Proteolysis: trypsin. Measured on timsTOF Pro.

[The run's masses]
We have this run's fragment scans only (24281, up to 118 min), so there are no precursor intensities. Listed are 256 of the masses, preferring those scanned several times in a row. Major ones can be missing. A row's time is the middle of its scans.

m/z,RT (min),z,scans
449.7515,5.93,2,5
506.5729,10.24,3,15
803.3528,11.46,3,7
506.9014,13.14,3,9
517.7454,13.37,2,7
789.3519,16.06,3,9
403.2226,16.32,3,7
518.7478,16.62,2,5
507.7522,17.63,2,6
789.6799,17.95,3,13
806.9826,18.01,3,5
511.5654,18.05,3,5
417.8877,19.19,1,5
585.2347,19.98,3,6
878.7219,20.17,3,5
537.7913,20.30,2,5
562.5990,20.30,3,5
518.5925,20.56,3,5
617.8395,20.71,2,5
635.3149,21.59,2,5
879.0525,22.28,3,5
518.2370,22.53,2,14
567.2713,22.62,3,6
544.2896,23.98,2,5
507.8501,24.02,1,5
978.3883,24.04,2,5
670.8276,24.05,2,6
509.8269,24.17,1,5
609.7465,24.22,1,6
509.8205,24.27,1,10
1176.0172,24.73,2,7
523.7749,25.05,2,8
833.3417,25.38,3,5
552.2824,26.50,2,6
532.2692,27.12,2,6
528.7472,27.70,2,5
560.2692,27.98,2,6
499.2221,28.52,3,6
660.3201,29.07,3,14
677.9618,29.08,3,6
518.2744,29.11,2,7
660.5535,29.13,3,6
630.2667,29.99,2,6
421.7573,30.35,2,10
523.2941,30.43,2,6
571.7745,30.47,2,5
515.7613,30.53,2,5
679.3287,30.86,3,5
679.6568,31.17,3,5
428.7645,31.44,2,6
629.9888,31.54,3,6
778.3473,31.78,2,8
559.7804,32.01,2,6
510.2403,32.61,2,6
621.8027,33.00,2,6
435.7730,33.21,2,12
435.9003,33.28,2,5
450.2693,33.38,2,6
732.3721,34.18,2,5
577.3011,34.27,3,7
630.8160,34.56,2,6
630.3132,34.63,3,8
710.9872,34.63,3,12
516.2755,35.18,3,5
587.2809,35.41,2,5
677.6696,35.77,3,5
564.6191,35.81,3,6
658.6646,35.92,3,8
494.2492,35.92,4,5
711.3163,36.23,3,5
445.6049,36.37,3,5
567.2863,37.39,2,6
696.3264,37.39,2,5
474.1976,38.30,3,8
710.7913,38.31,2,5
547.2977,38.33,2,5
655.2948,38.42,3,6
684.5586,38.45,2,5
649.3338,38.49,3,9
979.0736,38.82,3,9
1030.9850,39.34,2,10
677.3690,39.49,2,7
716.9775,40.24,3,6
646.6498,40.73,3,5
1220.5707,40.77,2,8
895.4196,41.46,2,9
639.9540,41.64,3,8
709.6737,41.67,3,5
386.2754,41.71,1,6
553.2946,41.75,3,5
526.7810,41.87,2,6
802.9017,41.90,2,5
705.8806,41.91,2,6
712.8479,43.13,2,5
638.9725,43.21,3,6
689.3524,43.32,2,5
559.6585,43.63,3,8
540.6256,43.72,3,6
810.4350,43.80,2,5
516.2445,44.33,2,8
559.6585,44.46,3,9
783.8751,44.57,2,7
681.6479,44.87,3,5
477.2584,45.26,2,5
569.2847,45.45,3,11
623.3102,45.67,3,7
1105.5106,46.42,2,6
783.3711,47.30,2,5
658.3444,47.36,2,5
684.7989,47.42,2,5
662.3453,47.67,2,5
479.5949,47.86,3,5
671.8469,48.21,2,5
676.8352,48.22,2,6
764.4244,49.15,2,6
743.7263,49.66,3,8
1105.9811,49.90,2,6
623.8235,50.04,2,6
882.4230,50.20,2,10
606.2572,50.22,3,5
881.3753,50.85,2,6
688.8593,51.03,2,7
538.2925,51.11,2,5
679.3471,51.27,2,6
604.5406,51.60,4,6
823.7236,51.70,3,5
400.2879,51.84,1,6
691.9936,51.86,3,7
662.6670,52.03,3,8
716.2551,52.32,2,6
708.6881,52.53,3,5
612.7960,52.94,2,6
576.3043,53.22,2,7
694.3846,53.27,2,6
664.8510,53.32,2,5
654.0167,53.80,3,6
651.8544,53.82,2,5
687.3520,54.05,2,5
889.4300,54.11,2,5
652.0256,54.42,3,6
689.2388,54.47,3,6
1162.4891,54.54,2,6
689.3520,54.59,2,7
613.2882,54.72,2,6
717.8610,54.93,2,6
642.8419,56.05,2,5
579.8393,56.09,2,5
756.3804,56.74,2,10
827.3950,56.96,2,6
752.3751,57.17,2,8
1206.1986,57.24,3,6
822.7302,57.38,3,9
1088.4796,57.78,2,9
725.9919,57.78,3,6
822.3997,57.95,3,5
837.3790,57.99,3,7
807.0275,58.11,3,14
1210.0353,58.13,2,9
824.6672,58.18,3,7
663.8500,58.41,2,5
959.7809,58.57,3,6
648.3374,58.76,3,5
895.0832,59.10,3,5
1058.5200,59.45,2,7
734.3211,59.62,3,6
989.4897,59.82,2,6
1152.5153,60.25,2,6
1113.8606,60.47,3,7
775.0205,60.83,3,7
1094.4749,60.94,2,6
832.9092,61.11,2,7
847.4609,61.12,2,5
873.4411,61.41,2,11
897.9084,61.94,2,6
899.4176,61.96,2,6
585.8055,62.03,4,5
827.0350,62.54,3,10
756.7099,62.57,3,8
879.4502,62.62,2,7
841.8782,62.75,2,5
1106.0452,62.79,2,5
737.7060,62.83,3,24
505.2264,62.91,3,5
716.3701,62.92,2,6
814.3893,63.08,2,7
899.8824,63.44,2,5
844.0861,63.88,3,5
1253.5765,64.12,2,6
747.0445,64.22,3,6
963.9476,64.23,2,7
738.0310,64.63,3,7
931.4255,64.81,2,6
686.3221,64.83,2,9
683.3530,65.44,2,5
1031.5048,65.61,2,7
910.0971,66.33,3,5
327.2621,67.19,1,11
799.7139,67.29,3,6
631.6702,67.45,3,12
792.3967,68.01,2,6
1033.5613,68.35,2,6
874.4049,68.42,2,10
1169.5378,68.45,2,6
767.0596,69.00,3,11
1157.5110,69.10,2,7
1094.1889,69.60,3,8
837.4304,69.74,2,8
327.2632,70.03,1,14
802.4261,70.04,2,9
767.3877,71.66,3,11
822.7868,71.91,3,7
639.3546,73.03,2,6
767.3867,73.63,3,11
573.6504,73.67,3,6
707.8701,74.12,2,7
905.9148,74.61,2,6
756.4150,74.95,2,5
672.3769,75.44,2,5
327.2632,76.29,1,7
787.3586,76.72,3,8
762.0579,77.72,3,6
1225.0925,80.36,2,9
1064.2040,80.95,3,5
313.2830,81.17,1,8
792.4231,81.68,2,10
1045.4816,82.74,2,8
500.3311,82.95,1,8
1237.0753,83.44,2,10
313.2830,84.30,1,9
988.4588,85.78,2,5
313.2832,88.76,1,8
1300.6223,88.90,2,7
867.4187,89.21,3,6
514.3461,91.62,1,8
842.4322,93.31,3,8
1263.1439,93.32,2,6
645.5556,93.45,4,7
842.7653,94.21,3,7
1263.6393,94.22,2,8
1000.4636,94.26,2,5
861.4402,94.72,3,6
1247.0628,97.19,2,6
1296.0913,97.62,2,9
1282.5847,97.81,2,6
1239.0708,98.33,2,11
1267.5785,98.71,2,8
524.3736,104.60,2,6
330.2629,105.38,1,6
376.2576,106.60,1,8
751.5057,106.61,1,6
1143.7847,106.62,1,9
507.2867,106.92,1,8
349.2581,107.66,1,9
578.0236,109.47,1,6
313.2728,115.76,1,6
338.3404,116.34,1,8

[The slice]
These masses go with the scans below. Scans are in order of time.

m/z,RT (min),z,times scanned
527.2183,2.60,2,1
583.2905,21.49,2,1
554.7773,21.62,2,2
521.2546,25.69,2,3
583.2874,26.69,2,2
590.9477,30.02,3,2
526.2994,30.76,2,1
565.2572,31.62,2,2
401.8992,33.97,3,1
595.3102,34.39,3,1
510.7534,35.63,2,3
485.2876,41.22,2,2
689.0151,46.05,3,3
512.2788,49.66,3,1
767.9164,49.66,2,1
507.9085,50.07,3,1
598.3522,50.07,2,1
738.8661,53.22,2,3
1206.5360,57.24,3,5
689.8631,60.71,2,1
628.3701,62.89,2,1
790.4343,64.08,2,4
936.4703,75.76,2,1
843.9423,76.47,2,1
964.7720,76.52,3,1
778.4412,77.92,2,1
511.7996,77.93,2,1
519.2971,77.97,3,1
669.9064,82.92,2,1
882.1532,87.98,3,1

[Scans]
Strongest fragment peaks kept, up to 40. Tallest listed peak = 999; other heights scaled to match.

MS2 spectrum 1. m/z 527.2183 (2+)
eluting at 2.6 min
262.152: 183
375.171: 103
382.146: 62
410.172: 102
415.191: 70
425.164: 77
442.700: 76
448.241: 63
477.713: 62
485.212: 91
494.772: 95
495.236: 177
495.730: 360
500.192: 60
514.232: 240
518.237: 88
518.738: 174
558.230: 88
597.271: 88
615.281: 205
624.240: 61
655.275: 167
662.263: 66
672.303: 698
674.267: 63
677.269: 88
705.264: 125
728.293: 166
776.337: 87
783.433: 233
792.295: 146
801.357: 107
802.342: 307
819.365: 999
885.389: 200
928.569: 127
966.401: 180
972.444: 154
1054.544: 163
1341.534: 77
Interpreted peaks: y2+ 262.152 | b3+ 382.146 | y4+ 514.232 | y5-H2O+ 597.271 | y5+ 615.281 | y6-NH3+ 655.275 | y6+ 672.303 | b6+ 677.269 | b7-CH4SO+ 728.293 | b7+ 792.295 | y7-H2O+ 801.357 | y7-NH3+ 802.342 | y7+ 819.365 | y8+ 966.401
Match: SM[+15.9949]FGTHDSR - confident

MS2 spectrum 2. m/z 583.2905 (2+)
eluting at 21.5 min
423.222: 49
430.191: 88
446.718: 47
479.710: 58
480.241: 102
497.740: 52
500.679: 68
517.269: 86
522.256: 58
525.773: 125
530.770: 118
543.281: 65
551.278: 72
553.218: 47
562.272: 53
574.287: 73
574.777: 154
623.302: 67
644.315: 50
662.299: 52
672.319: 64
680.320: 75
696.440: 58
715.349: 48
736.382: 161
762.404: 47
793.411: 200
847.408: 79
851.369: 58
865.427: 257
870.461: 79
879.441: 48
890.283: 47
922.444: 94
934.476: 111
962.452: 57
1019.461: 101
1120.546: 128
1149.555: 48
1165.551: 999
Interpreted peaks: y3+ 423.222 | b3+ 430.191 | y8-NH3++ 517.269 | y8++ 525.773 | b4+ 543.281 | prec-H2O++ 574.287 | prec-NH3++ 574.777 | y5+ 623.302 | b5+ 672.319 | y6+ 736.382 | y7-H2O+ 847.408 | y7+ 865.427 | b8+ 1019.461
Match: DK[+57.0215]EIEAFEK - tentative; or [+57.0215]-DKEIEAFEK - doubtful; or DKE[+57.0215]IEAFEK - doubtful

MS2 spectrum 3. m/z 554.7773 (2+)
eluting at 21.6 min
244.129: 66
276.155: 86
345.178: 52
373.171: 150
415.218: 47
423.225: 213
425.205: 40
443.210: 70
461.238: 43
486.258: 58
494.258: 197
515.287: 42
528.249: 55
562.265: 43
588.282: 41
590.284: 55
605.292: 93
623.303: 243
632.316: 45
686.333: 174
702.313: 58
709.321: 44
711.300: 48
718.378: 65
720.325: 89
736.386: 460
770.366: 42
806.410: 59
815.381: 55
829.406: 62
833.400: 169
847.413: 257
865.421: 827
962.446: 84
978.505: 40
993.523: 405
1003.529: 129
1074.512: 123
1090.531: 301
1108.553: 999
Interpreted peaks: b2+ 244.129 | y2+ 276.155 | a3+ 345.178 | b3+ 373.171 | y3+ 423.225 | int(EIEA) 443.210 | int(IEAF) 461.238 | b4+ 486.258 | y4+ 494.258 | y5-H2O+ 605.292 | y5+ 623.303 | b6+ 686.333 | y6-H2O+ 718.378 | y6+ 736.386 | b7+ 833.400 | y7-H2O+ 847.413 | y7+ 865.421 | b8+ 962.446 | y8+ 993.523 | prec+ 1108.553
Match: DKEIEAFEK - confident

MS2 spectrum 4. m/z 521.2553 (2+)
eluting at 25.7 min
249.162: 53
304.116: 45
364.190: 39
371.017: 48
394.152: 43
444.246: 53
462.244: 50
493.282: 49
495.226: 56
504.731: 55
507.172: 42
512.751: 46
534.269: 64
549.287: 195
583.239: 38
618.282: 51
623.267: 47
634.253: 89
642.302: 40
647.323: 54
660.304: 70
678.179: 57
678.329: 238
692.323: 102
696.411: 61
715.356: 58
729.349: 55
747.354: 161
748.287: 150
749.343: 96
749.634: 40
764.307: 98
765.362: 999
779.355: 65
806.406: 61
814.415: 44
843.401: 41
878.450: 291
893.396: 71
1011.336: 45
Interpreted peaks: a2+ 249.162 | int(SES) 304.116 | b3+ 364.190 | y4-H2O+ 444.246 | prec-NH3++ 512.751 | y5+ 549.287 | y6+ 678.329 | y7-H2O+ 747.354 | b7-H2O+ 764.307 | y7+ 765.362 | y8+ 878.450 | b8-NH3+ 893.396
Match: YLSESSDKL - confident

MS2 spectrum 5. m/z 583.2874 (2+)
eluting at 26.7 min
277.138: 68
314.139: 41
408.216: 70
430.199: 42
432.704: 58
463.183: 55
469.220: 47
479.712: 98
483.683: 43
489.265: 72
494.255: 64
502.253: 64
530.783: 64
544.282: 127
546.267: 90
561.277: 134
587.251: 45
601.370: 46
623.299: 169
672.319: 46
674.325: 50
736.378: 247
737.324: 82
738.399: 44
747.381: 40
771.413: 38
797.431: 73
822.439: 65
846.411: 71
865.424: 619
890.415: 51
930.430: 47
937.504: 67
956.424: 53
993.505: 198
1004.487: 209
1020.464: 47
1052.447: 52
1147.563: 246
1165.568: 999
Compared with scan 3, this peptide measures about 57.02 Da heavier. Recurring here: scan 3's y4+, y5+, y6+, y7+ and y8+. Moved by the same mass: scan 3's b3+ to 430.199, b7+ to 890.415.
Interpreted peaks: b3+ 430.199 | y4+ 494.255 | y5+ 623.299 | b5+ 672.319 | y6+ 736.378 | y7+ 865.424 | b7+ 890.415 | y8+ 993.505 | prec+ 1165.568
Match: [+57.0215]-DKEIEAFEK - tentative; or D[+57.0215]KEIEAFEK - doubtful

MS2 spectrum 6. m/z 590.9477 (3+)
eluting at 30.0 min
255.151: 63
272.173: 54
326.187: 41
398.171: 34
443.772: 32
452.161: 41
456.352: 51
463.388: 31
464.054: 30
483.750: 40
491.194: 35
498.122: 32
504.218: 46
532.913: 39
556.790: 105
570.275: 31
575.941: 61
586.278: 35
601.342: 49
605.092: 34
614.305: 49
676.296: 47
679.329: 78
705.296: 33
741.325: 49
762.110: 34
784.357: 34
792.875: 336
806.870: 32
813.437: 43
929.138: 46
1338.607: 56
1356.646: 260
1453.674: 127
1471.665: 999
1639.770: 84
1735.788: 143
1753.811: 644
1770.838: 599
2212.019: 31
Interpreted peaks: a2+ 272.173 | y10++ 556.790 | y11++ 614.305 | y14-NH3++ 784.357 | y14++ 792.875 | y7+ 813.437 | y12-H2O+ 1338.607 | y12+ 1356.646 | y13-H2O+ 1453.674 | y13+ 1471.665 | prec+ 1770.838
Match: WLDEDNNANRPEAVK - fairly confident

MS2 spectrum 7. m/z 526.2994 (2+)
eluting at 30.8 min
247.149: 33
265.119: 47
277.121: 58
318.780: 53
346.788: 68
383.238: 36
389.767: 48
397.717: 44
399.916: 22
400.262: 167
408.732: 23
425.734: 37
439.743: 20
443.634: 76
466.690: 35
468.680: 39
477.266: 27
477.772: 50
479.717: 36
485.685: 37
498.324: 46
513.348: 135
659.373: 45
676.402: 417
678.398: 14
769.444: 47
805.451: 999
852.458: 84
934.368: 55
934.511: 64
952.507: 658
Interpreted peaks: b2+ 247.149 | y3-NH3+ 383.238 | y3+ 400.262 | y4+ 513.348 | y5-NH3+ 659.373 | y5+ 676.402 | y6+ 805.451 | y7-H2O+ 934.511 | y7+ 952.507
Match: VFEYIPKR - confident

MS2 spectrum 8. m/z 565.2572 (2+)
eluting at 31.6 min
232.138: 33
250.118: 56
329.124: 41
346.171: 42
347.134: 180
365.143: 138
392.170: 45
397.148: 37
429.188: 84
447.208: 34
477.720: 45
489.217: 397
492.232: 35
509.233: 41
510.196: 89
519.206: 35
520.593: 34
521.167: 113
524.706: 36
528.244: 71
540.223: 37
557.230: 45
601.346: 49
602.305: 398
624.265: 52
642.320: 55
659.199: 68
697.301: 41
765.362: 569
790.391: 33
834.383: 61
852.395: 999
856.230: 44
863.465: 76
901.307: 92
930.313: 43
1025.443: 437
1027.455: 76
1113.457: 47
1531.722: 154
Interpreted peaks: y2+ 232.138 | a2+ 250.118 | b3-H2O+ 347.134 | b3+ 365.143 | y3+ 392.170 | y4+ 489.217 | b4-H2O+ 510.196 | y5+ 602.305 | b5-NH3+ 624.265 | y6+ 765.362 | y7-H2O+ 834.383 | y7+ 852.395
Match: NYSYIPC[+57.0215]GR - confident

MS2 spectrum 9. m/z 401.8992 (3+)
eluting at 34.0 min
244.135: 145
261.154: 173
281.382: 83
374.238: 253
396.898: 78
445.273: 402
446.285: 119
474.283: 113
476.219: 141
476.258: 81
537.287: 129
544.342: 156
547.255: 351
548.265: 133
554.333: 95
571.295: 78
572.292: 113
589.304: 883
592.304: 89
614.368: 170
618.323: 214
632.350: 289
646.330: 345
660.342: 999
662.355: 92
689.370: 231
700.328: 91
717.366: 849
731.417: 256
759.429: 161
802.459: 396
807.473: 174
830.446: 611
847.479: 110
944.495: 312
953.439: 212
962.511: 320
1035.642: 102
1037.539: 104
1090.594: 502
Interpreted peaks: y2+ 261.154 | y3+ 374.238 | y4+ 445.273 | a4+ 446.285 | b4+ 474.283 | int(GRFD) 476.219 | y10-NH3++ 537.287 | y5+ 544.342 | b5-H2O+ 571.295 | b5+ 589.304 | a6+ 632.350 | b6+ 660.342 | b8+ 830.446 | y10+ 1090.594
Match: IGRFDAVAINK - confident

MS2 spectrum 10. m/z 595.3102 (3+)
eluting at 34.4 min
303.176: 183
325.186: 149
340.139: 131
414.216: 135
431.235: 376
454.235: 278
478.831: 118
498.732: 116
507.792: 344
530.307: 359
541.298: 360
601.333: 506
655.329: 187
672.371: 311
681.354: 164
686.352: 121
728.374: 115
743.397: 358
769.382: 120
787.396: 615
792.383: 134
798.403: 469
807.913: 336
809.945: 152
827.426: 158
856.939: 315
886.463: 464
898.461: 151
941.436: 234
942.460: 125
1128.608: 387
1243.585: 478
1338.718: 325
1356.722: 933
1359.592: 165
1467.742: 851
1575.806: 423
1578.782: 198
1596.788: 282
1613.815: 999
Interpreted peaks: y2+ 303.176 | y3-NH3+ 414.216 | y3+ 431.235 | y9++ 507.792 | y4+ 530.307 | b5+ 541.298 | y5+ 601.333 | y6+ 672.371 | y7-H2O+ 769.382 | y7+ 787.396 | y14-H2O++ 798.403 | y15++ 856.939 | y8+ 886.463 | b8+ 898.461 | y10+ 1128.608 | y12-H2O+ 1338.718 | y12+ 1356.722 | y13-NH3+ 1467.742 | y14-NH3+ 1596.788 | y14+ 1613.815
Match: AVEQLDNKVDAAVQQR - confident

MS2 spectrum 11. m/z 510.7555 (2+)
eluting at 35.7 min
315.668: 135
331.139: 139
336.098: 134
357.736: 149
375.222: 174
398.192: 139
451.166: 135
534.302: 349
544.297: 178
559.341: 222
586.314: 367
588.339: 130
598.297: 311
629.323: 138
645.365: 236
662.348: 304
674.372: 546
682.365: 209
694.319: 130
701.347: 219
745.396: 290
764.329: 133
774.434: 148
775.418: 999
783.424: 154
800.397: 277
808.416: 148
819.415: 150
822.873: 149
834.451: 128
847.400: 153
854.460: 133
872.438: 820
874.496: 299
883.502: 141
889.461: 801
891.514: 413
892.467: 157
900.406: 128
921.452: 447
Interpreted peaks: y5+ 559.341 | y6+ 674.372 | y7+ 775.418 | y8-NH3+ 872.438 | y8+ 889.461
Match: MNTDILEGK - confident

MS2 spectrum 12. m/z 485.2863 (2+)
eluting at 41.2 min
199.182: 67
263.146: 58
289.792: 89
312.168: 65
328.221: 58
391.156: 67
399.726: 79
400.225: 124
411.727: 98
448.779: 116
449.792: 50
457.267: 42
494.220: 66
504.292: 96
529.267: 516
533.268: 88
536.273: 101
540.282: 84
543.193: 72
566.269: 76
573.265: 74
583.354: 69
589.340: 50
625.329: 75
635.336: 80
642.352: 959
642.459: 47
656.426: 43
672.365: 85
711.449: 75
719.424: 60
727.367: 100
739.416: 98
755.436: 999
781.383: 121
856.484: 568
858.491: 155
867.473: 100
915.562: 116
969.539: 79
Interpreted peaks: y3-NH3+ 312.168 | b3+ 328.221 | y4+ 400.225 | y5+ 529.267 | y6-NH3+ 625.329 | y6+ 642.352 | y7+ 755.436 | y8+ 856.484
Match: LTLIEAGPR - confident

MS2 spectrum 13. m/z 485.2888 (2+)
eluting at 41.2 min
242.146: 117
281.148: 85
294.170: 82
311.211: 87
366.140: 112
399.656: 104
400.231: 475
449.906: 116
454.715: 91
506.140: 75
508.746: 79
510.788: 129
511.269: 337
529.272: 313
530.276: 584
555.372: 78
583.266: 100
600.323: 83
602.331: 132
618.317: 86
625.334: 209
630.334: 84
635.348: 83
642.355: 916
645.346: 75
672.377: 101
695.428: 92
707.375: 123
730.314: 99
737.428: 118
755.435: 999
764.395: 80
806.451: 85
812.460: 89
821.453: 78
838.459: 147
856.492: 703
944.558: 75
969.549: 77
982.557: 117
The same precursor as scan 12 and at about the same time. The peaks in common include scan 12's y4+, y5+, y6+, y7+ and y8+.
Interpreted peaks: y4+ 400.231 | y5-H2O+ 511.269 | y5+ 529.272 | y6-NH3+ 625.334 | y6+ 642.355 | y7-H2O+ 737.428 | y7+ 755.435 | y8+ 856.492
Match: LTLIEAGPR - confident

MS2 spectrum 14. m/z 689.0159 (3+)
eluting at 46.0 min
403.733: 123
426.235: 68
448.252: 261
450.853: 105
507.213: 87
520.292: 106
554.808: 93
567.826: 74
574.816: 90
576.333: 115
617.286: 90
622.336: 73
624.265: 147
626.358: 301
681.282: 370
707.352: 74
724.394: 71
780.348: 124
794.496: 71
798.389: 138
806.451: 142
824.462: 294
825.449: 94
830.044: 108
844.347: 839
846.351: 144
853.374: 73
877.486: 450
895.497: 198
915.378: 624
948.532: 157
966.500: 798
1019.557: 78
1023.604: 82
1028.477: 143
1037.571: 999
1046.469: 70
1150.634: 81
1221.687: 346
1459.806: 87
Interpreted peaks: b7-H2O++ 403.733 | b8++ 448.252 | y6-CH4SO+ 617.286 | y5+ 624.265 | b5+ 626.358 | y6+ 681.282 | y7-CH4SO+ 780.348 | b7-H2O+ 806.451 | b7+ 824.462 | y7+ 844.347 | b8-H2O+ 877.486 | b8+ 895.497 | y8+ 915.378 | b9-H2O+ 948.532 | b10-H2O+ 1019.557 | y9+ 1028.477 | b10+ 1037.571 | b12+ 1221.687
Match: RIINEPTAAALAYGM[+15.9949]DQSK - fairly confident

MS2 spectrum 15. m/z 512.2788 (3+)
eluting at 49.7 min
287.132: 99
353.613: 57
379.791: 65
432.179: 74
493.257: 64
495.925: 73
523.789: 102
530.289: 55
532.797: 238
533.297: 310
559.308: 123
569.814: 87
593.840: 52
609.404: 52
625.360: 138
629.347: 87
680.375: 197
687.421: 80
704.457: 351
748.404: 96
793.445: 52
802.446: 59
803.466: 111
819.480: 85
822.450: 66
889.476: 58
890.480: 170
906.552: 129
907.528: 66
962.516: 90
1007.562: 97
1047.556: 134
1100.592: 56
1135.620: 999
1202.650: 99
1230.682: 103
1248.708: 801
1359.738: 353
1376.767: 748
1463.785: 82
Interpreted peaks: b3+ 287.132 | y9-H2O++ 523.789 | y9++ 532.797 | y9++ isotope 533.297 | y10-H2O++ 559.308 | y12-NH3++ 680.375 | y5-NH3+ 687.421 | y5+ 704.457 | y6-NH3+ 802.446 | y6+ 819.480 | y7-NH3+ 889.476 | y8+ 1007.562 | y9-NH3+ 1047.556 | y10+ 1135.620 | y11-H2O+ 1230.682 | y11+ 1248.708 | y12-NH3+ 1359.738 | y12+ 1376.767 | y13+ 1463.785
Match: ASQLAGTSDLLFRR - confident

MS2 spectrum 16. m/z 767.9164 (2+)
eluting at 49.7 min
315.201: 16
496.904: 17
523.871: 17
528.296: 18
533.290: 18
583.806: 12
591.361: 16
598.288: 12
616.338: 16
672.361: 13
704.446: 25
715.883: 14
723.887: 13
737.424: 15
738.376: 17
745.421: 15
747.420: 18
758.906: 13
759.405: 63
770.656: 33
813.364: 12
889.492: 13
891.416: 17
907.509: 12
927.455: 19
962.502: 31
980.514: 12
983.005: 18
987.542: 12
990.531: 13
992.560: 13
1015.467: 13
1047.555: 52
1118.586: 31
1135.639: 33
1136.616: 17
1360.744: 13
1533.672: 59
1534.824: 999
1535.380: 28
Interpreted peaks: y4+ 591.361 | y11-NH3++ 616.338 | b13-NH3++ 672.361 | y5+ 704.446 | y13-NH3++ 723.887 | prec-H2O++ 758.906 | prec-NH3++ 759.405 | b9-H2O+ 813.364 | y7-NH3+ 889.492 | b10-NH3+ 927.455 | y8-NH3+ 990.531 | y9-NH3+ 1047.555 | y10-NH3+ 1118.586 | y10+ 1135.639 | b13+ 1360.744 | prec+ 1534.824
Match: ASQLAGTSDLLFRR - fairly confident

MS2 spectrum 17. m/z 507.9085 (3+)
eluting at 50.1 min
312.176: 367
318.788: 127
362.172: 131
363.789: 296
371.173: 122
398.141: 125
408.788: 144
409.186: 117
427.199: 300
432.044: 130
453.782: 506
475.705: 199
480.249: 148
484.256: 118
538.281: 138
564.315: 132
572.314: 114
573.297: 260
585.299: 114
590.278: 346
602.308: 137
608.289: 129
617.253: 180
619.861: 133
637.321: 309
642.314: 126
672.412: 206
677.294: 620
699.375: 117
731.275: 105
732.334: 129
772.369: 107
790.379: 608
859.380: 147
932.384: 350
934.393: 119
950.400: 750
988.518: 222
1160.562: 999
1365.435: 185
Interpreted peaks: y2+ 312.176 | b3+ 362.172 | int(PLC[+57.0215]) 371.173 | y3-H2O+ 409.186 | y3+ 427.199 | y7++ 475.705 | int(LPLC[+57.0215]) 484.256 | b5+ 572.314 | y4+ 590.278 | y10++ 637.321 | y5+ 677.294 | b6+ 732.334 | y6-H2O+ 772.369 | y6+ 790.379 | y7-H2O+ 932.384 | y7+ 950.400 | y9+ 1160.562
Match: TM[+15.9949]LPLC[+57.0215]LSYDHR - confident

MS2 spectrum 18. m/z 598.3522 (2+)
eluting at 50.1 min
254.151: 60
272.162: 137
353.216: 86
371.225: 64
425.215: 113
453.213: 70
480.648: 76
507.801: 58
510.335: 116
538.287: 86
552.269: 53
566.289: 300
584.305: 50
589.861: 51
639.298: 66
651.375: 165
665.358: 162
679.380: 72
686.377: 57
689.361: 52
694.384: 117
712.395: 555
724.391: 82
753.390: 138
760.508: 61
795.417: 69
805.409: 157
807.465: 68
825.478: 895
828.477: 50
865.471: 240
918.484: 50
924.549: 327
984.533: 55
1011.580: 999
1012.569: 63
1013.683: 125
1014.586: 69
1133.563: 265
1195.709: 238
Interpreted peaks: b3-H2O+ 254.151 | b3+ 272.162 | b4-H2O+ 353.216 | b4+ 371.225 | y4+ 510.335 | b7+ 686.377 | y6-H2O+ 694.384 | y6+ 712.395 | b8-H2O+ 805.409 | y7-H2O+ 807.465 | y7+ 825.478 | y8+ 924.549 | y9+ 1011.580
Match: ALSVIDSHLLK - confident

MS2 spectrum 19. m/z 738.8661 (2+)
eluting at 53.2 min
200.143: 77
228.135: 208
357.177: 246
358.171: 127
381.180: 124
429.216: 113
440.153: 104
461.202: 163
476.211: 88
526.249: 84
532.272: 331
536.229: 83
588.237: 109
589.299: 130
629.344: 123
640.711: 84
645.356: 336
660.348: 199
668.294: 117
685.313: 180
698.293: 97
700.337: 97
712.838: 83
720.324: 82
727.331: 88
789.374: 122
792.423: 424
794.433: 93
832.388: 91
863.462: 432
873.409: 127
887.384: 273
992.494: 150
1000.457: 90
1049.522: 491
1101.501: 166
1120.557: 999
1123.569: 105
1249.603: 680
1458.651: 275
Interpreted peaks: b2+ 228.135 | b3+ 357.177 | y5+ 532.272 | y6+ 645.356 | b7-NH3+ 668.294 | b7+ 685.313 | y7+ 792.423 | b8+ 832.388 | y8+ 863.462 | y9+ 992.494 | y10+ 1049.522 | y11+ 1120.557 | y12+ 1249.603
Match: NLEAGEAFLAENAK - confident

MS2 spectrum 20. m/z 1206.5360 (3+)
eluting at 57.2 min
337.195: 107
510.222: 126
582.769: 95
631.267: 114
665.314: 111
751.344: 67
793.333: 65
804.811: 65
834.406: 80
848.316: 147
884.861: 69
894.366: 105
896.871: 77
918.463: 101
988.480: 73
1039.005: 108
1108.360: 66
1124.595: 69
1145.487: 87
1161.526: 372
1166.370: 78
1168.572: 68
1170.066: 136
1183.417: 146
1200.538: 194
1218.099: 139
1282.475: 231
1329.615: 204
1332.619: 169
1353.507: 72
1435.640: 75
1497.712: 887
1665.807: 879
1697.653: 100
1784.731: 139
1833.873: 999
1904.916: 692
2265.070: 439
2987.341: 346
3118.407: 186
Interpreted peaks: y4+ 510.222 | b6+ 631.267 | y13++ 665.314 | b8+ 848.316 | y21++ 988.480 | y22++ 1039.005 | y11+ 1161.526 | y25++ 1168.572 | b11+ 1183.417 | prec-H2O+++ 1200.538 | y26++ 1218.099 | b12+ 1282.475 | y13+ 1329.615 | b13+ 1353.507 | y15+ 1497.712 | y17+ 1665.807 | b18+ 1784.731 | y19+ 1833.873 | y20+ 1904.916 | y24+ 2265.070 | y31+ 2987.341
Match: DDATVEGC[+57.0215]DGYVASTTAAPAPAPAPAPAPM[+15.9949]PAAM[+15.9949]TDK - fairly confident

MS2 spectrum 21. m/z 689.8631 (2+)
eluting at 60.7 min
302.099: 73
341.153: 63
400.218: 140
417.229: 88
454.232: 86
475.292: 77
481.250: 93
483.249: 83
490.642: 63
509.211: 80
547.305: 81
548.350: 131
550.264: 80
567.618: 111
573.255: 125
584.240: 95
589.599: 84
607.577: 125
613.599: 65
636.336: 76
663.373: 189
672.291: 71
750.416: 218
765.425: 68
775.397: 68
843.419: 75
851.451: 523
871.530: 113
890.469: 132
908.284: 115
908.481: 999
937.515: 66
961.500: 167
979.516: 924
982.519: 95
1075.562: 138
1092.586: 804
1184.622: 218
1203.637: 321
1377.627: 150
Compared with scan 15, this peptide measures about 156.10 Da lighter. Moved by the same mass: that scan's y5+ to 548.350 (y4+ here), y6+ to 663.373 (y5+ here), y8+ to 851.451 (y7+ here), y10+ to 979.516 (y9+ here), y11+ to 1092.586 (y10+ here).
Interpreted peaks: b4+ 400.218 | y7-H2O++ 417.229 | b5-NH3+ 454.232 | y9-H2O++ 481.250 | y4+ 548.350 | y5+ 663.373 | y6+ 750.416 | y7+ 851.451 | y8-H2O+ 890.469 | y8+ 908.481 | y9-H2O+ 961.500 | y9+ 979.516 | y10-NH3+ 1075.562 | y10+ 1092.586 | y11-NH3+ 1203.637
Match: ASQLAGTSDLLFR - confident

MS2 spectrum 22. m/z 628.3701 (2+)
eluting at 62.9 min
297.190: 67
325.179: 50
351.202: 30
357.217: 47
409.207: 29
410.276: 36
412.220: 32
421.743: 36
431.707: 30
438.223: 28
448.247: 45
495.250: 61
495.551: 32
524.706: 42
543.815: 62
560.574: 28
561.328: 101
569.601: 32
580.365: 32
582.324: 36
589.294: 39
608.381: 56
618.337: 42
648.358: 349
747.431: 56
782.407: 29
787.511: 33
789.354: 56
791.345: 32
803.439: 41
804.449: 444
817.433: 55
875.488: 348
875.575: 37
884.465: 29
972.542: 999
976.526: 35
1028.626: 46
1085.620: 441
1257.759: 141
Interpreted peaks: y4+ 448.247 | y5+ 561.328 | b7+ 608.381 | y6+ 648.358 | y7+ 747.431 | y8+ 804.449 | y9+ 875.488 | y10+ 972.542 | y11+ 1085.620
Match: GILPAGVSISSVR - confident

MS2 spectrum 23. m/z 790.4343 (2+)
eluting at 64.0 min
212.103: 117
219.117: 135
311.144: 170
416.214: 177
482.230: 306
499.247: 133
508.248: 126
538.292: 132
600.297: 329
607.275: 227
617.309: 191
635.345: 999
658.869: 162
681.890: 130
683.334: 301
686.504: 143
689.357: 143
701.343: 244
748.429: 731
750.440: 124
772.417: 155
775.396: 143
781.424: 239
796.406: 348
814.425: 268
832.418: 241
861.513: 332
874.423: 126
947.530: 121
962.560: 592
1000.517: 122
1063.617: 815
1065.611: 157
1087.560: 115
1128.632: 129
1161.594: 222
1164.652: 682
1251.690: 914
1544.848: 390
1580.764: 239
Interpreted peaks: b3-H2O+ 212.103 | b5+ 416.214 | b6-H2O+ 499.247 | y4+ 538.292 | b7-H2O+ 600.297 | y5+ 635.345 | b8-H2O+ 701.343 | y6+ 748.429 | prec-H2O++ 781.424 | b9-H2O+ 814.425 | y7+ 861.513 | y8+ 962.560 | y9+ 1063.617 | y10+ 1164.652 | y11+ 1251.690
Match: ASAVSTTTILPSYIR - confident

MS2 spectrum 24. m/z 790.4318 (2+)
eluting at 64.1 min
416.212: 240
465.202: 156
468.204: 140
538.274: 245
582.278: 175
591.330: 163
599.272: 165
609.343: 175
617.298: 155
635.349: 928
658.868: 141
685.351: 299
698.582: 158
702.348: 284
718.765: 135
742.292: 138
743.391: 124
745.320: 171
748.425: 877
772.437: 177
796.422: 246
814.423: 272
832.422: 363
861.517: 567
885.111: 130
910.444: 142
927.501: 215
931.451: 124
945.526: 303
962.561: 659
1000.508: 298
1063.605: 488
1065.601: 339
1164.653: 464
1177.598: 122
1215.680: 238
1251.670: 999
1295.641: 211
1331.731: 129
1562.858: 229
Same precursor as scan 23 and at about the same time. The peaks in common include scan 23's b5+, y5+, y6+, y7+, y8+, y9+, y10+ and y11+.
Interpreted peaks: b5+ 416.212 | y5+ 635.349 | y6+ 748.425 | b9-H2O+ 814.423 | b9+ 832.422 | y7+ 861.517 | b10-H2O+ 927.501 | b10+ 945.526 | y8+ 962.561 | y9+ 1063.605 | y10+ 1164.653 | y11+ 1251.670
Match: ASAVSTTTILPSYIR - confident

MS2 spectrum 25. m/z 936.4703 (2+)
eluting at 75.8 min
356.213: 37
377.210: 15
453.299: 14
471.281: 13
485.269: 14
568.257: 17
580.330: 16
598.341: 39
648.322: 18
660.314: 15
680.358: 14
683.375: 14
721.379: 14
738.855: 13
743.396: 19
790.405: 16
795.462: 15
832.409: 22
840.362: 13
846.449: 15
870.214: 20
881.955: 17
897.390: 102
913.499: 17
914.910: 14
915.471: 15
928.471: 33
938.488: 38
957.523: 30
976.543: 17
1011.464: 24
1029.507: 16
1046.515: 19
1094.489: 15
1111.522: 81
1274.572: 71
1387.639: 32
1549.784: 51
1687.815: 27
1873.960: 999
Interpreted peaks: b3+ 356.213 | y3+ 377.210 | b4+ 485.269 | b5-H2O+ 580.330 | b5+ 598.341 | b6-H2O+ 743.396 | y7+ 840.362 | y8+ 897.390 | b8-H2O+ 957.523 | y10-NH3+ 1094.489 | y10+ 1111.522 | y11+ 1274.572 | y12+ 1387.639
Match: ELLELYTLGEGNYTEK - fairly confident

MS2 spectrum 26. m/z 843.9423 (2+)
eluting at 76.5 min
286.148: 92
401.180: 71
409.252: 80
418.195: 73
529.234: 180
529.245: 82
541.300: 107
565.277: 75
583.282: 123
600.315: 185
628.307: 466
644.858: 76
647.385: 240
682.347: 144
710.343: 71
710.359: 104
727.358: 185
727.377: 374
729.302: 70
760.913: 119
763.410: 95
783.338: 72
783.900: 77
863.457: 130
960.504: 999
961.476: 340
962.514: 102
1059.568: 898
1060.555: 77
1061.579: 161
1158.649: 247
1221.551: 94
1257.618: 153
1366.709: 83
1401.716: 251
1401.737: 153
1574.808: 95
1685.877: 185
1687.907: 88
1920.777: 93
Interpreted peaks: b3+ 401.180 | b4+ 529.245 | a5+ 600.315 | b5+ 628.307 | y5+ 647.385 | b6-NH3+ 710.343 | b6+ 727.377 | y7+ 863.457 | y8+ 960.504 | y9+ 1059.568 | y10+ 1158.649 | y12+ 1401.737
Match: VWDQVVPTDPLVYR - confident

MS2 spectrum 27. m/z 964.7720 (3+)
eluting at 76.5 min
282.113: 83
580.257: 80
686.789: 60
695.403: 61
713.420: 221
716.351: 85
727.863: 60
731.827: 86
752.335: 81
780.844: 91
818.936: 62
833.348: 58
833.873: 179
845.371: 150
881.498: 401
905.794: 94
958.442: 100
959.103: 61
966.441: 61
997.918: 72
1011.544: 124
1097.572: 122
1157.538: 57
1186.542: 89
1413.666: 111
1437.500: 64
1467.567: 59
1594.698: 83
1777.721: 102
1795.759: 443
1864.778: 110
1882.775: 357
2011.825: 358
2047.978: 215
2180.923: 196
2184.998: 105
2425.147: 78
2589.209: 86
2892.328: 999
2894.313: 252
Interpreted peaks: b5+ 580.257 | y6-H2O+ 695.403 | y6+ 713.420 | b12++ 731.827 | b7+ 845.371 | y8+ 881.498 | prec-NH3+++ 959.103 | y10+ 1097.572 | b10+ 1186.542 | y13-NH3+ 1413.666 | b15-H2O+ 1777.721 | b15+ 1795.759 | b16-H2O+ 1864.778 | b16+ 1882.775 | b17+ 2011.825 | y18+ 2047.978 | y19+ 2184.998 | y22+ 2589.209 | prec+ 2892.328
Match: DSTYIQHPPFFEGM[+15.9949]ESEPAPLQDIK - fairly confident

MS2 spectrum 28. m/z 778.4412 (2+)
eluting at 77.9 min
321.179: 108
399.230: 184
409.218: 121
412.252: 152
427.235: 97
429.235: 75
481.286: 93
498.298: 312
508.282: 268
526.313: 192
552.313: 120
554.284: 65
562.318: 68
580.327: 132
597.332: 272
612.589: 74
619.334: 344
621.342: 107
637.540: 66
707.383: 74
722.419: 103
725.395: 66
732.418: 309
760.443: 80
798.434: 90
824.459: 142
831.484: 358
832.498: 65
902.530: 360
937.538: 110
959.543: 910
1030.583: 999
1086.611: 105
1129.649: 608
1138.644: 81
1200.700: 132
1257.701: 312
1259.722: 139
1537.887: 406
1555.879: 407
Interpreted peaks: y3+ 321.179 | a6+ 399.230 | b6-H2O+ 409.218 | b6+ 427.235 | b7-H2O+ 508.282 | y6+ 562.318 | b8+ 597.332 | y7+ 619.334 | b10-H2O+ 707.383 | b10+ 725.395 | y8+ 732.418 | b11+ 824.459 | y9+ 831.484 | y10+ 902.530 | b12+ 937.538 | y11+ 959.543 | y12+ 1030.583 | y13+ 1129.649 | y14+ 1200.700 | y15+ 1257.701 | prec+ 1555.879
Match: GAGIGAVAGAVLGAAVSSK - confident

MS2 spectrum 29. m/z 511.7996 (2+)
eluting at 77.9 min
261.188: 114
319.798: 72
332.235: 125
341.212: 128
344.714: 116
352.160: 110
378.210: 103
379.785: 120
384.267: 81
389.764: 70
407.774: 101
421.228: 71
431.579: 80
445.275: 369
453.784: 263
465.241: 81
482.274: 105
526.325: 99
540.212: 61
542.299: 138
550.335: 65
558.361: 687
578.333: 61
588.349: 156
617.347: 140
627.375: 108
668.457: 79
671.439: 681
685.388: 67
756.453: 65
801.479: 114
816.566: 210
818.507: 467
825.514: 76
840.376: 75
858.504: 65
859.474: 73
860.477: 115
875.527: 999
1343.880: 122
Interpreted peaks: b3+ 352.160 | y4+ 445.275 | b4+ 465.241 | a5+ 550.335 | y5+ 558.361 | b5+ 578.333 | y6+ 671.439 | y7-NH3+ 801.479 | y7+ 818.507 | b8-H2O+ 858.504 | b8-NH3+ 859.474 | y8+ 875.527
Match: FGFLLNALK - confident

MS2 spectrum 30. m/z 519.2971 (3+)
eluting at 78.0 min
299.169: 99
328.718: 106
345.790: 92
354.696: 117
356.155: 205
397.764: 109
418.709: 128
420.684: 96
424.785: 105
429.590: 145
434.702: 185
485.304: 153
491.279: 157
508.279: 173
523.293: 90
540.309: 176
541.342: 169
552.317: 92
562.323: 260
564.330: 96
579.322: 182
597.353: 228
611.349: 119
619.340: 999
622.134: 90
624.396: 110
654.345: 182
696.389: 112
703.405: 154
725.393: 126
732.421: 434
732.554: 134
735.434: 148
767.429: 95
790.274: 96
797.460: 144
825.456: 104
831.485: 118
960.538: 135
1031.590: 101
Same neutral mass as scan 28, in a different charge state and at about the same time. Recurring here: that scan's b10+, y6+, y7+, y8+ and y9+.
Interpreted peaks: b4+ 299.169 | y5+ 491.279 | b7-H2O+ 508.279 | y6+ 562.323 | b8-H2O+ 579.322 | y7+ 619.340 | b9+ 654.345 | b10+ 725.393 | y8+ 732.421 | y9+ 831.485
Match: GAGIGAVAGAVLGAAVSSK - fairly confident

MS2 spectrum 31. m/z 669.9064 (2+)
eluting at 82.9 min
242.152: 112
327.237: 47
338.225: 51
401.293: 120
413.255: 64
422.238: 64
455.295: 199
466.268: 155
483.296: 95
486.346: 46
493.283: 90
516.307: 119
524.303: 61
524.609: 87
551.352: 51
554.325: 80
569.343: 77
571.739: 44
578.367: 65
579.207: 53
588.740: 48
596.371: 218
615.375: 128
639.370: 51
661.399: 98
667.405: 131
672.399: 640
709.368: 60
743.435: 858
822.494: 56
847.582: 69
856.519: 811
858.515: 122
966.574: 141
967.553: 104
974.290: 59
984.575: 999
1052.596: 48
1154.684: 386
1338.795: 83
Interpreted peaks: b3+ 242.152 | y3+ 401.293 | a5+ 455.295 | b5-NH3+ 466.268 | b5+ 483.296 | y4+ 516.307 | y11-NH3++ 569.343 | b6-H2O+ 578.367 | b6+ 596.371 | y5+ 615.375 | prec-NH3++ 661.399 | b7+ 667.405 | y6+ 672.399 | y7+ 743.435 | y8+ 856.519 | y9-H2O+ 966.574 | y9-NH3+ 967.553 | y9+ 984.575 | y11+ 1154.684 | prec+ 1338.795
Match: ALGLQIAGVDLIR - confident

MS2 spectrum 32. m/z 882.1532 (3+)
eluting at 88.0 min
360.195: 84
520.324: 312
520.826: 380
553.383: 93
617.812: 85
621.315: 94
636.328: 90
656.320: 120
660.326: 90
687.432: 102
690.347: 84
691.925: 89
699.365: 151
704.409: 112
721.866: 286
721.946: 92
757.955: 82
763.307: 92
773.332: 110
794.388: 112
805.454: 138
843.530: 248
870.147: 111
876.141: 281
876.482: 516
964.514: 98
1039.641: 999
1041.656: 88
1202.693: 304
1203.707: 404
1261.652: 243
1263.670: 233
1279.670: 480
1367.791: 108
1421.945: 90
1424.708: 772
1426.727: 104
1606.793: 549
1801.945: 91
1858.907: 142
Interpreted peaks: y11++ 520.324 | y11++ isotope 520.826 | y7+ 687.432 | b6+ 704.409 | b14++ 721.866 | b15-H2O++ 794.388 | b7+ 805.454 | y9+ 843.530 | prec-H2O+++ 876.141 | b8+ 876.482 | y11+ 1039.641 | y12+ 1202.693 | b13-H2O+ 1261.652 | b13+ 1279.670 | b14-H2O+ 1424.708 | b17+ 1801.945 | b18+ 1858.907
Match: RSYILATASTGGTYYPVGVALATLAK - fairly confident

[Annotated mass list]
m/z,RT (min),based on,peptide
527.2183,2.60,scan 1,SM[+15.9949]FGTHDSR
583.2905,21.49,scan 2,DK[+57.0215]EIEAFEK (only a guess)
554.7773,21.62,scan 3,DKEIEAFEK
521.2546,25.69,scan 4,YLSESSDKL
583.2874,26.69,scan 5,[+57.0215]-DKEIEAFEK (uncertain)
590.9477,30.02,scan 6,WLDEDNNANRPEAVK
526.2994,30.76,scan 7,VFEYIPKR
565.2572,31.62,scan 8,NYSYIPC[+57.0215]GR
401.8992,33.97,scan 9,IGRFDAVAINK
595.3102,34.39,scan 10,AVEQLDNKVDAAVQQR
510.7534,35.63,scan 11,MNTDILEGK
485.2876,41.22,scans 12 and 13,LTLIEAGPR
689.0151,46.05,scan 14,RIINEPTAAALAYGM[+15.9949]DQSK
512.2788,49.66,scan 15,ASQLAGTSDLLFRR
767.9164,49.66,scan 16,ASQLAGTSDLLFRR
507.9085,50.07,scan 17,TM[+15.9949]LPLC[+57.0215]LSYDHR
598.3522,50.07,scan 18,ALSVIDSHLLK
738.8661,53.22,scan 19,NLEAGEAFLAENAK
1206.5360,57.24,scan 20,DDATVEGC[+57.0215]DGYVASTTAAPAPAPAPAPAPM[+15.9949]PAAM[+15.9949]TDK
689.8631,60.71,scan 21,ASQLAGTSDLLFR
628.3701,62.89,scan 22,GILPAGVSISSVR
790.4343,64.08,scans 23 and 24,ASAVSTTTILPSYIR
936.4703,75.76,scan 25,ELLELYTLGEGNYTEK
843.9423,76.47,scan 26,VWDQVVPTDPLVYR
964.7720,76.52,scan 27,DSTYIQHPPFFEGM[+15.9949]ESEPAPLQDIK
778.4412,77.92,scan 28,GAGIGAVAGAVLGAAVSSK
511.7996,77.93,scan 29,FGFLLNALK
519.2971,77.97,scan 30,GAGIGAVAGAVLGAAVSSK
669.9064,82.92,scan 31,ALGLQIAGVDLIR
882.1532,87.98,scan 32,RSYILATASTGGTYYPVGVALATLAK